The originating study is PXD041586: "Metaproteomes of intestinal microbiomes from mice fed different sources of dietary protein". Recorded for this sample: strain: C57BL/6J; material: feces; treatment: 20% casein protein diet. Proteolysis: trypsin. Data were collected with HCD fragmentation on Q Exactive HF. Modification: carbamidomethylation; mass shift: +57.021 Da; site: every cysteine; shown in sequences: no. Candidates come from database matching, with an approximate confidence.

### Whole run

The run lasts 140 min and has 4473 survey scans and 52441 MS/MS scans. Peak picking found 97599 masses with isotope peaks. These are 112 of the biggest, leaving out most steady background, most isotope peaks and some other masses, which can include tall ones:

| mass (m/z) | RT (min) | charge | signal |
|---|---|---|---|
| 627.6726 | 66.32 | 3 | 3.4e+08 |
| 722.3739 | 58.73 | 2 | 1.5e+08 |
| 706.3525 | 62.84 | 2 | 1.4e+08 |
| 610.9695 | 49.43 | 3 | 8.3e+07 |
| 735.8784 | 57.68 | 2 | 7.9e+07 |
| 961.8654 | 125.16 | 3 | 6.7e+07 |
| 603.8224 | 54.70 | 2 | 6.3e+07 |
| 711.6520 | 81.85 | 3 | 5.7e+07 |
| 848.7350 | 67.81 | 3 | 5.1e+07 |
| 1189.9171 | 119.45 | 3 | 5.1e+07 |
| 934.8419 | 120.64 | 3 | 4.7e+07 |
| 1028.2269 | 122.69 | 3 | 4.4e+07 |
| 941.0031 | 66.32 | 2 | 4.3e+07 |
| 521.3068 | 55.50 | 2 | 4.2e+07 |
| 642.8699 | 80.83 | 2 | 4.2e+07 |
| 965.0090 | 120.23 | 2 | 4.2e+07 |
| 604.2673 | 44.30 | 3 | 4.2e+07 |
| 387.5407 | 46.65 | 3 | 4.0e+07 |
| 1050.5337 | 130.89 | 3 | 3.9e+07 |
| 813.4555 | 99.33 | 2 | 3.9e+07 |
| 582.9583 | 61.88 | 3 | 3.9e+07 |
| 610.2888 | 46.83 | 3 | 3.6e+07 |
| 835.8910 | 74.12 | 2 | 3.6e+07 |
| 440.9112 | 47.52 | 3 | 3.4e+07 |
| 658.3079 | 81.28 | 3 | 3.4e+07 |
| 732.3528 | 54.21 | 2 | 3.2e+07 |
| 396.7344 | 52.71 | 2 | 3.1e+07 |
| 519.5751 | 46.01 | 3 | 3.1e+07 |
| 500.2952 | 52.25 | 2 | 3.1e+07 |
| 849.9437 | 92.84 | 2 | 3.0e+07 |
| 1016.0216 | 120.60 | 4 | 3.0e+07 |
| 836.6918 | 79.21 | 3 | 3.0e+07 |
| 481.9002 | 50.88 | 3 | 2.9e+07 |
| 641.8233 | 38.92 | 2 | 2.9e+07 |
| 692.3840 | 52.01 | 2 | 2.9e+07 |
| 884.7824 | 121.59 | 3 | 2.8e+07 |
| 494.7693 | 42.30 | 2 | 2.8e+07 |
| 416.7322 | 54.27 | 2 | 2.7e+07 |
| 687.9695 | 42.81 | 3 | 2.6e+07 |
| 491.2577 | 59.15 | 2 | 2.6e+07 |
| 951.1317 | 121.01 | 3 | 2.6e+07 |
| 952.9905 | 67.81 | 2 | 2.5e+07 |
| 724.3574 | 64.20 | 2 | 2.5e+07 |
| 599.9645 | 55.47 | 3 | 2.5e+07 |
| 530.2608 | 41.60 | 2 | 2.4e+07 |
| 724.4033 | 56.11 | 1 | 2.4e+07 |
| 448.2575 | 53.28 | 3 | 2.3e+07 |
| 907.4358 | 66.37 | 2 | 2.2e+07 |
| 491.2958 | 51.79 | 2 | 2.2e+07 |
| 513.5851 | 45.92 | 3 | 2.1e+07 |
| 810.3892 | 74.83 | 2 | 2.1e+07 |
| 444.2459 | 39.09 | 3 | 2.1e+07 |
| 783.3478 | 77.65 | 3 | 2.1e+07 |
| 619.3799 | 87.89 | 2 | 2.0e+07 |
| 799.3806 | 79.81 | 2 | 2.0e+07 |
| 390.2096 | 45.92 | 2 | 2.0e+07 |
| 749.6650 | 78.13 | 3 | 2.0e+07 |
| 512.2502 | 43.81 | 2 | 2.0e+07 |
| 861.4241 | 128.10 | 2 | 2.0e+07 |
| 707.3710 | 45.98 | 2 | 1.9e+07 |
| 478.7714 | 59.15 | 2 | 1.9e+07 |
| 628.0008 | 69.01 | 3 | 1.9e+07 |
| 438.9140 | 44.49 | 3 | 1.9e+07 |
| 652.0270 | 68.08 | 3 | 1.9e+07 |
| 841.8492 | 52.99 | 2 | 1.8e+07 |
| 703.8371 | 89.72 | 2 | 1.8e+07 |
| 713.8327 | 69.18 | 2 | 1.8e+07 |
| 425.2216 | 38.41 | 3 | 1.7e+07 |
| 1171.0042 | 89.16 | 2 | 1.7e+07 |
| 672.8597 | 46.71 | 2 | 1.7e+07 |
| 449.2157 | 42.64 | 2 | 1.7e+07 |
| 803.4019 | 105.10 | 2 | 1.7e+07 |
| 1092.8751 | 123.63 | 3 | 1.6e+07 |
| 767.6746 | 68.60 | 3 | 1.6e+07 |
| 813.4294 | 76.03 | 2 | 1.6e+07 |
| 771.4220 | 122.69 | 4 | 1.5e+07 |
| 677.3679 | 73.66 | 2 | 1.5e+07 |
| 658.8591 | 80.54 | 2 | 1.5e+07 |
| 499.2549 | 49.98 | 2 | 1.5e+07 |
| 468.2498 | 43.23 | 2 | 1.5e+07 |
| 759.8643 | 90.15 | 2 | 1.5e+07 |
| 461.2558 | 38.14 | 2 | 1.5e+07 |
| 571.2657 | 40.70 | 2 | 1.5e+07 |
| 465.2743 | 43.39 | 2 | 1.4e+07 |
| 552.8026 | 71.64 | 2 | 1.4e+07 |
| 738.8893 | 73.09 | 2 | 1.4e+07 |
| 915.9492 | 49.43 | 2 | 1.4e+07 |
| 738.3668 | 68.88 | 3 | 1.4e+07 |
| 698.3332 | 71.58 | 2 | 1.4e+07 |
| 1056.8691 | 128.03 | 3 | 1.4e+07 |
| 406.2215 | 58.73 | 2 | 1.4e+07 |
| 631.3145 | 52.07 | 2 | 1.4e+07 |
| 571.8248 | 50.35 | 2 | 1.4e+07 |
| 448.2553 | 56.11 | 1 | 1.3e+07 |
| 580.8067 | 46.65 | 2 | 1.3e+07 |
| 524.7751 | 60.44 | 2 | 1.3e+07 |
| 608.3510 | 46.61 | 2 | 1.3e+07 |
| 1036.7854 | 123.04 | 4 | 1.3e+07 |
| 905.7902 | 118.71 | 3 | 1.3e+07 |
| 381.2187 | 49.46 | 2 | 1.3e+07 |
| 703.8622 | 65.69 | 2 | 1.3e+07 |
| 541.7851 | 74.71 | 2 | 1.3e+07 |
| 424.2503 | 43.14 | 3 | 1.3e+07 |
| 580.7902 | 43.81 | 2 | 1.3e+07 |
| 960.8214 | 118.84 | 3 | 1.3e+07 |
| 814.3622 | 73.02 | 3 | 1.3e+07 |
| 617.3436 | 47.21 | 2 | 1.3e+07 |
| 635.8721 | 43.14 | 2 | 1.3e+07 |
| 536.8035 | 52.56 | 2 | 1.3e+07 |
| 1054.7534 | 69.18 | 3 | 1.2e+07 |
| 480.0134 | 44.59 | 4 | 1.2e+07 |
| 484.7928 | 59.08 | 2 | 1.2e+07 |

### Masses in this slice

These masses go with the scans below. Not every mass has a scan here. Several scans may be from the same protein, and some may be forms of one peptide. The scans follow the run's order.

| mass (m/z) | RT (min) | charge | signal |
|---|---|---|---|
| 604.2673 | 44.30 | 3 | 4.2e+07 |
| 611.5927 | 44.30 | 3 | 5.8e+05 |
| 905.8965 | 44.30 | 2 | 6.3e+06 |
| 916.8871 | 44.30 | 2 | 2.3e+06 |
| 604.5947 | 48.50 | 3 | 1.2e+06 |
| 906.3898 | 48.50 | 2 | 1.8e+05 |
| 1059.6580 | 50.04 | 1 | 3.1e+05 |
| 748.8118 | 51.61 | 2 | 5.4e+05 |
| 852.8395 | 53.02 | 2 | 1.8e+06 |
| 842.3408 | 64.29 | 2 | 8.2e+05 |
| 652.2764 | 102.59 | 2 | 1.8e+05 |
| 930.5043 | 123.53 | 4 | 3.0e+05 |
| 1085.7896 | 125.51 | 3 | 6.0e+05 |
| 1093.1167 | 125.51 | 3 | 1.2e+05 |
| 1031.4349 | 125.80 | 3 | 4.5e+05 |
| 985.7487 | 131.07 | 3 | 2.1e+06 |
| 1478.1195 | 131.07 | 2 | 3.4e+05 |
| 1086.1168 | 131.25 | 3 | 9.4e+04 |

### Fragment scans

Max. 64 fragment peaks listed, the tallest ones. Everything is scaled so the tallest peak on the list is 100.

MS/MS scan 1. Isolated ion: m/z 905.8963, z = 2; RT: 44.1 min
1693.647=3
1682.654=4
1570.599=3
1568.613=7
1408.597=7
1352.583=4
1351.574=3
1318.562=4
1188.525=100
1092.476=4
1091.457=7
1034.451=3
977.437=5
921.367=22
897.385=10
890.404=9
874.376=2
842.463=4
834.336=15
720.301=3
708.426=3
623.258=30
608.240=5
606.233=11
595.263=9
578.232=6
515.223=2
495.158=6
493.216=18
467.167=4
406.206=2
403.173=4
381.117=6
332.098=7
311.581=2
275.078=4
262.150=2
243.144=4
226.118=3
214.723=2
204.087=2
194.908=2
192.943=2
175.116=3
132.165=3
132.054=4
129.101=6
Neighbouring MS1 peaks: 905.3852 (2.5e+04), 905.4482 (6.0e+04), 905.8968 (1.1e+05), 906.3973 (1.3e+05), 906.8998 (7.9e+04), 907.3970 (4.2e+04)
Fragment matches: 1188.53 y11 | 623.26 b5 | 921.37 y8 | 493.22 y4 | 834.34 y7 | 606.23 b5-NH3 | 897.39 prec-NH3++ | 595.26 a5 | 890.40 b8 | 1408.60 y13 | 332.10 int. NCG | 1568.61 y14 | 1091.46 y10 | 381.12 int. CGY | 608.24 y5 | 977.44 b9 | 1318.56 b12 | 1352.58 y12 isotope | 275.08 int. NC | 1682.65 y15 | 403.17 b3 | 243.14 b2 | 1034.45 y9 | 720.30 b6 | 1351.57 y12 | 226.12 b2-NH3 | 175.12 y1 | 262.15 y2
Best candidate: KNCGYPGISPEDCASR
Confidence: 0.99
From: Trefoil factor 2 (Tff2, Q03404, Mus musculus)

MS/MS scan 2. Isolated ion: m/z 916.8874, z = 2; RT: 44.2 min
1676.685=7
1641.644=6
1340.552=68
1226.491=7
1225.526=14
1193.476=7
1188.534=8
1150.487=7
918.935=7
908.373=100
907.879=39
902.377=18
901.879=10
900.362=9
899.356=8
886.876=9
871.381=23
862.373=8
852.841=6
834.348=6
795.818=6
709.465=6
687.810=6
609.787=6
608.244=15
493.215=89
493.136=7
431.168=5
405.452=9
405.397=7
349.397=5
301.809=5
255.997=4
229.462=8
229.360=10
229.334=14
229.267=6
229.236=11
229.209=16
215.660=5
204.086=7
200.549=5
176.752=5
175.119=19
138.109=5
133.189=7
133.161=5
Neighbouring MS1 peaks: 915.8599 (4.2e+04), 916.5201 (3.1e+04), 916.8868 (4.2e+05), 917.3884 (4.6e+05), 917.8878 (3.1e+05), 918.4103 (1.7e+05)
Fragment matches: no assignments
Best candidate: no confident match

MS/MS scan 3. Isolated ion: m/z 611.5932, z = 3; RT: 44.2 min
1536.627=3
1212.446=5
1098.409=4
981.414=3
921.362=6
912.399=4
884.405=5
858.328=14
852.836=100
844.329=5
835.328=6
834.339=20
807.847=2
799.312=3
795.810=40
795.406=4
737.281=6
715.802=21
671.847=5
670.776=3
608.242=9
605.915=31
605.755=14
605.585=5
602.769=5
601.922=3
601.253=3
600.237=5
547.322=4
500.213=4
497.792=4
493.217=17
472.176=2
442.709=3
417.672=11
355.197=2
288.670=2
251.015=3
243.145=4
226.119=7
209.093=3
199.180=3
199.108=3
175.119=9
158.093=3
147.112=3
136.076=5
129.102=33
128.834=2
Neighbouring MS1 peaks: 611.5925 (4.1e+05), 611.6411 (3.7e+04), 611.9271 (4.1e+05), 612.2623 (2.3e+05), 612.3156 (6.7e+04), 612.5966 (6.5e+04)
Fragment matches: no assignments
Best candidate: none found

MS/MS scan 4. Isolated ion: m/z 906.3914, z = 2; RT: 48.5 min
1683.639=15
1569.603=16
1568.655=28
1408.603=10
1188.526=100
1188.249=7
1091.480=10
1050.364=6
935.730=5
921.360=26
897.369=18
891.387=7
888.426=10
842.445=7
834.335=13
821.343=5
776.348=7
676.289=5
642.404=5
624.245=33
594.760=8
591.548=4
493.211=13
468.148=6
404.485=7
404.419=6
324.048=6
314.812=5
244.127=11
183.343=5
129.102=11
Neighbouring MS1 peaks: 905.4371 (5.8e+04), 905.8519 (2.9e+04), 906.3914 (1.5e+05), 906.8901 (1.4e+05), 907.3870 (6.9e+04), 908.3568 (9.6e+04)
Against scan 1, this peptide measures about 0.99 Da heavier. Shared peaks include that scan's y4, y7, y8, y10, y11 and y13. Moved by the same mass: that scan's b2 to 244.13, b5 to 624.25, b8 to 891.39, y15 to 1683.64.
Fragment matches: 1188.53 y11 | 624.25 b5 | 1568.66 y14 | 921.36 y8 | 897.37 prec-H2O++ | 1683.64 y15 | 493.21 y4 | 834.34 y7 | 244.13 b2 | 1091.48 y10 | 1408.60 y13 | 594.76 y11++ | 891.39 b8 | 676.29 y12++
Best candidate: KN[Deamidated]CGYPGISPEDCASR
Confidence: 0.99
From: Trefoil factor 2 (Tff2, Q03404, Mus musculus)

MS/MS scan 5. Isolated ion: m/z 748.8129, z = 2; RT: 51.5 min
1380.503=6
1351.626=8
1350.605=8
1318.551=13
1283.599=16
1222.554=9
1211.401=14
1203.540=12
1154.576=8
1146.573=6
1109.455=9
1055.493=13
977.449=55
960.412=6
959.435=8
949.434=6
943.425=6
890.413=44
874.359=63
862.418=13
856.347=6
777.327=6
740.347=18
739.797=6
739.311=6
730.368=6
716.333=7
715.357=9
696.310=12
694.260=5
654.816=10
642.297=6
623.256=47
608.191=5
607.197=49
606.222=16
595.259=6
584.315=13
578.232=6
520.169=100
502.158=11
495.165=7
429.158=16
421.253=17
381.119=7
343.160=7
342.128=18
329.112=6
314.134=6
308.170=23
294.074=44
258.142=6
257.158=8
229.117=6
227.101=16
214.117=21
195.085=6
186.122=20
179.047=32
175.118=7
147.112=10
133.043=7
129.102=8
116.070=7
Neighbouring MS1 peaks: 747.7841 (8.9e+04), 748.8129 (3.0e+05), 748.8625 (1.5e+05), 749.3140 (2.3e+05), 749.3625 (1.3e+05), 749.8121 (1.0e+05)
Against scan 1, the neutral mass is about 314.17 Da lighter. Recurring here: that scan's b5, b8, b9 and b12. Shifted by that mass: scan 1's y4 to 179.05 (y1 here), y5 to 294.07 (y2 here), y7 to 520.17 (y4 here), y8 to 607.20 (y5 here), y11 to 874.36 (y8 here).
Fragment matches: 520.17 y4 | 874.36 y8 | 977.45 b9 | 607.20 y5 | 623.26 b5 | 890.41 b8 | 294.07 y2 | 179.05 y1 | 342.13 int. PED | 606.22 b5-NH3 | 429.16 int. SPED | 227.10 int. PE | 1318.55 b12 | 862.42 a8 | 1203.54 b11 | 502.16 y4-H2O | 959.44 b9-H2O | 495.17 int. NCGY | 381.12 int. CGY | 133.04 immonium C(cam) | 739.80 prec-H2O++ | 314.13 int. SPE | 777.33 b7 | 595.26 a5 | 856.35 y8-H2O | 258.14 int. GIS | 960.41 b9-NH3
Best candidate: KNCGYPGISPEDC
Confidence: 0.99
From: Trefoil factor 2 (Tff2, Q03404, Mus musculus)

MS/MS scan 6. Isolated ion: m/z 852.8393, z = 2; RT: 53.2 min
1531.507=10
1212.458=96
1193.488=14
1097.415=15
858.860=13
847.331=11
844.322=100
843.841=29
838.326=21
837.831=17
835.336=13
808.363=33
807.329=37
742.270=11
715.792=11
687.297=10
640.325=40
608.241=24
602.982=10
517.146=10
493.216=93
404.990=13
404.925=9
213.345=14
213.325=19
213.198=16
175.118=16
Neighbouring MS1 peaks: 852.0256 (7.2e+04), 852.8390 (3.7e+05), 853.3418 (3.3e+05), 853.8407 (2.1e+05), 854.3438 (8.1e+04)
Fragment matches: no assignments
Best candidate: unknown

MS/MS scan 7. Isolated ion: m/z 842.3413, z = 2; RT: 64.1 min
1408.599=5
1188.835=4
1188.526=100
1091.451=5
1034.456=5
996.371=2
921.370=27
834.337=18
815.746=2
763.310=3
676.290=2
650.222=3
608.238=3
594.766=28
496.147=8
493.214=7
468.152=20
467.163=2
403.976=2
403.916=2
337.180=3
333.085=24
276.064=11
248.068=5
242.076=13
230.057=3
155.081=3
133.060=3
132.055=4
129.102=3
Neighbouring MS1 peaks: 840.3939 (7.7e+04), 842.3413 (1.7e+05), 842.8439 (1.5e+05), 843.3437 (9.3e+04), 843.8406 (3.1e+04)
Against scan 4, the neutral mass is about 128.10 Da lighter. The peaks in common include that scan's y4, y7, y8, y11, y11++, y12++ and y13. Shifted by that mass: that scan's b5 to 496.15 (b4 here).
Fragment matches: 1188.53 y11 | 594.77 y11++ | 921.37 y8 | 333.09 b3 | 468.15 a4 | 834.34 y7 | 276.06 b2 | 496.15 b4 | 493.21 y4 | 1034.46 y9 | 248.07 a2 | 1408.60 y13 | 608.24 y5 | 763.31 b7 | 155.08 int. PG | 650.22 b6 | 676.29 y12++
Best candidate: N[Deamidated]CGYPGISPEDCASR
Confidence: 0.99
From: Trefoil factor 2 (Tff2, Q03404, Mus musculus)

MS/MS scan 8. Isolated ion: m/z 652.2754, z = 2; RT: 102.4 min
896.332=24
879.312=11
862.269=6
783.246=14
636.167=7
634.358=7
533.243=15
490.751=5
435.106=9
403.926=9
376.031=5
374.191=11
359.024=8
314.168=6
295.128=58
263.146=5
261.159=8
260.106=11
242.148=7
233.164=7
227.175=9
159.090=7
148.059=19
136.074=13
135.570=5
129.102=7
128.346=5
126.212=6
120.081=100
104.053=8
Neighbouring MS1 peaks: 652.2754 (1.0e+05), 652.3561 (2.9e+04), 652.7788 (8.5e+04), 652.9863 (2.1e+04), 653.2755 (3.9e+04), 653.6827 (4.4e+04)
Fragment matches: 120.08 immonium F | 295.13 y2 | 896.33 b7 | 148.06 y1 | 783.25 b6 | 879.31 b7-NH3 | 227.18 int. LI | 435.11 b3 | 261.16 int. IF | 233.16 int. IF-CO
Best candidate: NCCFSNLIFE
Confidence: 0.99
From: Trefoil factor 2 (Tff2, Q03404, Mus musculus)

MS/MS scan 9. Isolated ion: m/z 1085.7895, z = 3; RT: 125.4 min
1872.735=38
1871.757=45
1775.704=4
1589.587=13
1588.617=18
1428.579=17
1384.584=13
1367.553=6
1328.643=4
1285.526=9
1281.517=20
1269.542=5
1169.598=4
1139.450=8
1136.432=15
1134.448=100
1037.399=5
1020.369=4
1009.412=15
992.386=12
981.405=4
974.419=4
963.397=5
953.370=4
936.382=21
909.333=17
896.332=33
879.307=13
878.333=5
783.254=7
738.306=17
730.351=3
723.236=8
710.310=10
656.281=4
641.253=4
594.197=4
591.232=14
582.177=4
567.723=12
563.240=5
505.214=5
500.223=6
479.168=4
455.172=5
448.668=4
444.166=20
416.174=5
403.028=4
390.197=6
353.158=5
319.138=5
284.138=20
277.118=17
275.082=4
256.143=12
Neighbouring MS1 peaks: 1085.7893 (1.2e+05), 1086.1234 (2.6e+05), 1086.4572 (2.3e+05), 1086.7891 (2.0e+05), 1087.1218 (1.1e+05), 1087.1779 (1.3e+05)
Fragment matches: 1134.45 y9 | 1871.76 y14 | 896.33 b7 | 936.38 y14++ | 1281.52 y10 | 444.17 int. PWC | 284.14 int. PW | 1588.62 y12 | 277.12 int. FE | 909.33 y7 | 738.31 int. PWCFF | 1428.58 y11 | 1009.41 b8 | 591.23 int. PWCF | 879.31 b7-NH3 | 1384.58 b11 | 567.72 y9++ | 992.39 b8-NH3 | 256.14 int. PW-CO | 1285.53 b10 | 723.24 y5 | 1139.45 b9-NH3 | 783.25 b6 | 1367.55 b11-NH3 | 319.14 y2 | 455.17 y7++ | 1037.40 y8 | 878.33 b7-H2O | 479.17 y3 | 656.28 int. PQSVED | 582.18 b4 | 1020.37 y8-NH3 | 594.20 y4 | 641.25 y10++ | 275.08 b2
Best candidate: NCCFSNLIFEVPWCFFPQSVEDCHY
Confidence: 0.99
From: Trefoil factor 2 (Tff2, Q03404, Mus musculus)

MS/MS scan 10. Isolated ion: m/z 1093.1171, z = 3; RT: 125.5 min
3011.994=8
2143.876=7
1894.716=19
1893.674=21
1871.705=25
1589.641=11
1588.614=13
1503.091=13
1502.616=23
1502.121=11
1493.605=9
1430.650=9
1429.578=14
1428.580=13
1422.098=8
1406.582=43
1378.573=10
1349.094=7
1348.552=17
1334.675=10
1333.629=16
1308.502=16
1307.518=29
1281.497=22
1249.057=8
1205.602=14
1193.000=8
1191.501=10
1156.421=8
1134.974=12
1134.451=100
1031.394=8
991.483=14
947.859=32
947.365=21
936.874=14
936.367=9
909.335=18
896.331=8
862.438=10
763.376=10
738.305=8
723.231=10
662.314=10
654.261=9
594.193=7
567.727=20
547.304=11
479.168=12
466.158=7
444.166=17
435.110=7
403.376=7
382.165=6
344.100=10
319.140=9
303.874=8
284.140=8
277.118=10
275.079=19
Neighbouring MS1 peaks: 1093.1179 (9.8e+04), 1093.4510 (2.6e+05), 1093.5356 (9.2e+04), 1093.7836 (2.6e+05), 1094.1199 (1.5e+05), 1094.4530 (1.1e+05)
Relative to scan 9, this peptide measures about 21.98 Da heavier. The peaks in common include scan 9's y5, y7, y9, y9++, y10, y11, y12 and y14++. Moved by the same mass: that scan's b10 to 1307.52, b11 to 1406.58.
Fragment matches: 1134.45 y9 | 1406.58 b11 | 1307.52 b10 | 1502.62 y23++ isotope | 1281.50 y10 | 567.73 y9++ | 275.08 b2 | 909.34 y7 | 444.17 int. PWC | 1348.55 y21++ | 936.87 y14++ isotope | 1429.58 y11 isotope | 1428.58 y11 | 1588.61 y12 | 1134.97 y17++ | 479.17 y3 | 1502.12 y23++ | 723.23 y5 | 1191.50 y18++ | 1378.57 a11 | 936.37 y14++ | 319.14 y2 | 1493.61 y23-NH3++ | 284.14 int. PW | 1422.10 y22++ | 896.33 b7 | 738.31 int. PWCFF | 594.19 y4 | 435.11 b3 | 2143.88 b16
Best candidate: NCCFSNLIFEVPWCFFPQSVEDCHY + a sodium ion in place of a proton (+21.982 Da) (site open)
Confidence: 0.90
From: Trefoil factor 2 (Tff2, Q03404, Mus musculus)

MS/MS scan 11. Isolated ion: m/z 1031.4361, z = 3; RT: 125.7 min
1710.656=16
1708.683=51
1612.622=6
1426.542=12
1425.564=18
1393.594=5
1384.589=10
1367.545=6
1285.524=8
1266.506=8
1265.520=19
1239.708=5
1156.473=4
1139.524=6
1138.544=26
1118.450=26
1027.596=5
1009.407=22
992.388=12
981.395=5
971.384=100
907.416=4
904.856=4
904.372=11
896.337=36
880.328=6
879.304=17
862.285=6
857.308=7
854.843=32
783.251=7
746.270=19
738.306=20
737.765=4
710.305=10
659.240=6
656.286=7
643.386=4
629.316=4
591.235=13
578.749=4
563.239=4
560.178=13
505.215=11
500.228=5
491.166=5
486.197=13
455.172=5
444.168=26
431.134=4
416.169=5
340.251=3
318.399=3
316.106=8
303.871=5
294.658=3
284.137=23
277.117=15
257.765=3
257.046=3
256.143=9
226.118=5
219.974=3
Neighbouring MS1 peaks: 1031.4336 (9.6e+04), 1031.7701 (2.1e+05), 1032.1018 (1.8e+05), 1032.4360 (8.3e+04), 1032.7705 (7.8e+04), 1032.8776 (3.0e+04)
Against scan 9, the neutral mass is about 163.06 Da lighter. The peaks in common include that scan's b6, b7, b8, b10 and b11. Shifted by that mass: that scan's y3 to 316.11 (y2 here), y4 to 431.13 (y3 here), y5 to 560.18 (y4 here), y7 to 746.27 (y6 here), y9 to 971.38 (y8 here).
Fragment matches: 971.38 y8 | 1708.68 y13 | 896.34 b7 | 854.84 y13++ | 1118.45 y9 | 444.17 int. PWC | 284.14 int. PW | 1009.41 b8 | 738.31 int. PWCFF | 746.27 y6 | 1265.52 y10 | 1425.56 y11 | 879.30 b7-NH3 | 277.12 int. FE | 486.20 y8++ | 560.18 y4 | 591.24 int. PWCF | 992.39 b8-NH3 | 904.37 y14++ | 1384.59 b11 | 256.14 int. PW-CO | 1285.52 b10 | 316.11 y2 | 783.25 b6 | 656.29 int. PQSVED | 857.31 y7-NH3 | 1367.55 b11-NH3 | 659.24 y5 | 455.17 int. CFF | 226.12 int. PQ | 1156.47 b9 | 431.13 y3
Best candidate: NCCFSNLIFEVPWCFFPQSVEDCH
Confidence: 0.99
From: Trefoil factor 2 (Tff2, Q03404, Mus musculus)

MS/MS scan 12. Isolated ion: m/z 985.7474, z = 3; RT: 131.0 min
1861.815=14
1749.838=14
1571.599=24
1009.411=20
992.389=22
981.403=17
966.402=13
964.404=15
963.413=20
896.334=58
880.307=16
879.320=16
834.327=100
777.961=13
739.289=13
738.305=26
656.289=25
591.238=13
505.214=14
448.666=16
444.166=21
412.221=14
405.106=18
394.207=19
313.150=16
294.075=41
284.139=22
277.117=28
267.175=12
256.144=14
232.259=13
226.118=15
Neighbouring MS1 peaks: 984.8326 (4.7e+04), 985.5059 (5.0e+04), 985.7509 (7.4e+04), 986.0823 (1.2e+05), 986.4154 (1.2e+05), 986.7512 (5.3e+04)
Compared with scan 11, this peptide measures about 137.07 Da lighter. Recurring here: that scan's b7 and b8. Moved by the same mass: that scan's y3 to 294.08 (y2 here), y8 to 834.33 (y7 here), y9 to 981.40 (y8 here), y13 to 1571.60 (y12 here).
Fragment matches: 834.33 y7 | 896.33 b7 | 294.08 y2 | 277.12 int. FE | 738.31 int. PWCFF | 656.29 int. PQSVED | 1571.60 y12 | 284.14 int. PW | 992.39 b8-NH3 | 444.17 int. PWC | 1009.41 b8 | 405.11 y3-H2O | 981.40 y8 | 879.32 b7-NH3 | 313.15 int. PQS | 226.12 int. PQ | 412.22 int. PQSV | 256.14 int. PW-CO | 591.24 int. PWCF
Best candidate: NCCFSNLIFEVPWCFFPQSVEDC
Confidence: 0.90
From: Trefoil factor 2 (Tff2, Q03404, Mus musculus)

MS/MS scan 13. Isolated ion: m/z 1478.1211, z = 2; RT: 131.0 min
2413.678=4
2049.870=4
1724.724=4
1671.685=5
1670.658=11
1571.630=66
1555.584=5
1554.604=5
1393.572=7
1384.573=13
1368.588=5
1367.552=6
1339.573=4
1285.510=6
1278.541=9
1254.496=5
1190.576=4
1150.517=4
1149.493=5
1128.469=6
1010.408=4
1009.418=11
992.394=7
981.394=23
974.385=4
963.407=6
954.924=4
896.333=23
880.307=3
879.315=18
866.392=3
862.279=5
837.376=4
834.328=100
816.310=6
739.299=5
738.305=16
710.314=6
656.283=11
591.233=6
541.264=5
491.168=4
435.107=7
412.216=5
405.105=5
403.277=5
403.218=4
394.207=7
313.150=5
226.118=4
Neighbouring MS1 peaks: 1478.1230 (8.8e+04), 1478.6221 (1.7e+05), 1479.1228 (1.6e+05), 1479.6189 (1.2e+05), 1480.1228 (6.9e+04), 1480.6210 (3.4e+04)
The same neutral mass as scan 12, at another charge and at about the same time. The peaks in common include that scan's b7, b8, y7, y8 and y12.
Fragment matches: 834.33 y7 | 1571.63 y12 | 981.39 y8 | 896.33 b7 | 879.32 b7-NH3 | 738.31 int. PWCFF | 1009.42 b8 | 656.28 int. PQSVED | 992.39 b8-NH3 | 435.11 b3 | 591.23 int. PWCF | 963.41 y8-H2O | 1367.55 b11-NH3 | 1285.51 b10 | 816.31 y7-H2O | 1128.47 y9 | 1554.60 y12-NH3 | 412.22 int. PQSV | 405.11 y3-H2O | 313.15 int. PQS | 226.12 int. PQ
Best candidate: NCCFSNLIFEVPWCFFPQSVEDC
Confidence: 0.90
From: Trefoil factor 2 (Tff2, Q03404, Mus musculus)

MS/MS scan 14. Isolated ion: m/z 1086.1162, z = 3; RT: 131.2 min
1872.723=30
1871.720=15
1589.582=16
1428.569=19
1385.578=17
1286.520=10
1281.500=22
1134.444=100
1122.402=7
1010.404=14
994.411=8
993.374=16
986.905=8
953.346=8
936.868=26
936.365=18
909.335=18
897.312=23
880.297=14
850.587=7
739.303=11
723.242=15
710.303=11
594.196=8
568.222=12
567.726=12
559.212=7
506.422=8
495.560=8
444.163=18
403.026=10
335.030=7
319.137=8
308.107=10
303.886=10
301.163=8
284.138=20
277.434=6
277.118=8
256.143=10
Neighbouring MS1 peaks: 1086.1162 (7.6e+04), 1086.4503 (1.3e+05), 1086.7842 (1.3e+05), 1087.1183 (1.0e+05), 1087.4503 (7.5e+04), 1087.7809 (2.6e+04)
Relative to scan 9, this peptide measures about 0.98 Da heavier. Recurring here: scan 9's y5, y7, y9, y9++, y10, y11, y14 and y14++. Shifted by that mass: that scan's b7 to 897.31, b8 to 1010.40, b10 to 1286.52, b11 to 1385.58.
Fragment matches: 1134.44 y9 | 1872.72 y14 isotope | 936.87 y14++ isotope | 897.31 b7 | 1281.50 y10 | 284.14 int. PW | 1428.57 y11 | 909.34 y7 | 936.37 y14++ | 1385.58 b11 | 993.37 b8-NH3 | 1871.72 y14 | 723.24 y5 | 880.30 b7-NH3 | 1010.40 b8 | 567.73 y9++ | 256.14 int. PW-CO | 1286.52 b10 | 594.20 y4 | 277.12 int. FE | 319.14 y2 | 559.21 y9-NH3++
Best candidate: NCCFSN[Deamidated]LIFEVPWCFFPQSVEDCHY
Confidence: 0.55
Competing matches: N[Deamidated]CCFSNLIFEVPWCFFPQSVEDCHY (confidence 0.30)
From: Trefoil factor 2 (Tff2, Q03404, Mus musculus)

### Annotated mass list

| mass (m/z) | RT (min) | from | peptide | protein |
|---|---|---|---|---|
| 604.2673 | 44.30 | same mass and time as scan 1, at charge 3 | KNCGYPGISPEDCASR | Tff2 |
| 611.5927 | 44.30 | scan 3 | not assigned | - |
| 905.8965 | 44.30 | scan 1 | KNCGYPGISPEDCASR | Tff2 |
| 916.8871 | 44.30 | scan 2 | not assigned | - |
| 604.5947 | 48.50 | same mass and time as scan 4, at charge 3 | KN[Deamidated]CGYPGISPEDCASR | Tff2 |
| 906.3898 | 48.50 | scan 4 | KN[Deamidated]CGYPGISPEDCASR | Tff2 |
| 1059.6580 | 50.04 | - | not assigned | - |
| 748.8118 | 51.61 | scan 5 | KNCGYPGISPEDC | Tff2 |
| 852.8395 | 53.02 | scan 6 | not assigned | - |
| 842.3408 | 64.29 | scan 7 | N[Deamidated]CGYPGISPEDCASR | Tff2 |
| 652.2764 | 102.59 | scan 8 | NCCFSNLIFE | Tff2 |
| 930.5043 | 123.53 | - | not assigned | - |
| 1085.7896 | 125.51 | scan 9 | NCCFSNLIFEVPWCFFPQSVEDCHY | Tff2 |
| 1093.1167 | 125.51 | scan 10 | NCCFSNLIFEVPWCFFPQSVEDCHY + a sodium ion in place of a proton (+21.982 Da) (site open) | Tff2 |
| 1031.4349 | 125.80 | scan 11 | NCCFSNLIFEVPWCFFPQSVEDCH | Tff2 |
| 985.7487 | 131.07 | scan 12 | NCCFSNLIFEVPWCFFPQSVEDC | Tff2 |
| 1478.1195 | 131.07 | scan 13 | NCCFSNLIFEVPWCFFPQSVEDC | Tff2 |
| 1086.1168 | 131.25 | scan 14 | NCCFSN[Deamidated]LIFEVPWCFFPQSVEDCHY (site uncertain) | Tff2 |

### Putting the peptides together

- Scans 1, 4, 5, 7, 8, 9, 10, 11, 12, 13 and 14: 7 peptides of Trefoil factor 2 (Tff2, Q03404, Mus musculus). These scans cover residues 89-129 of its 129 residues.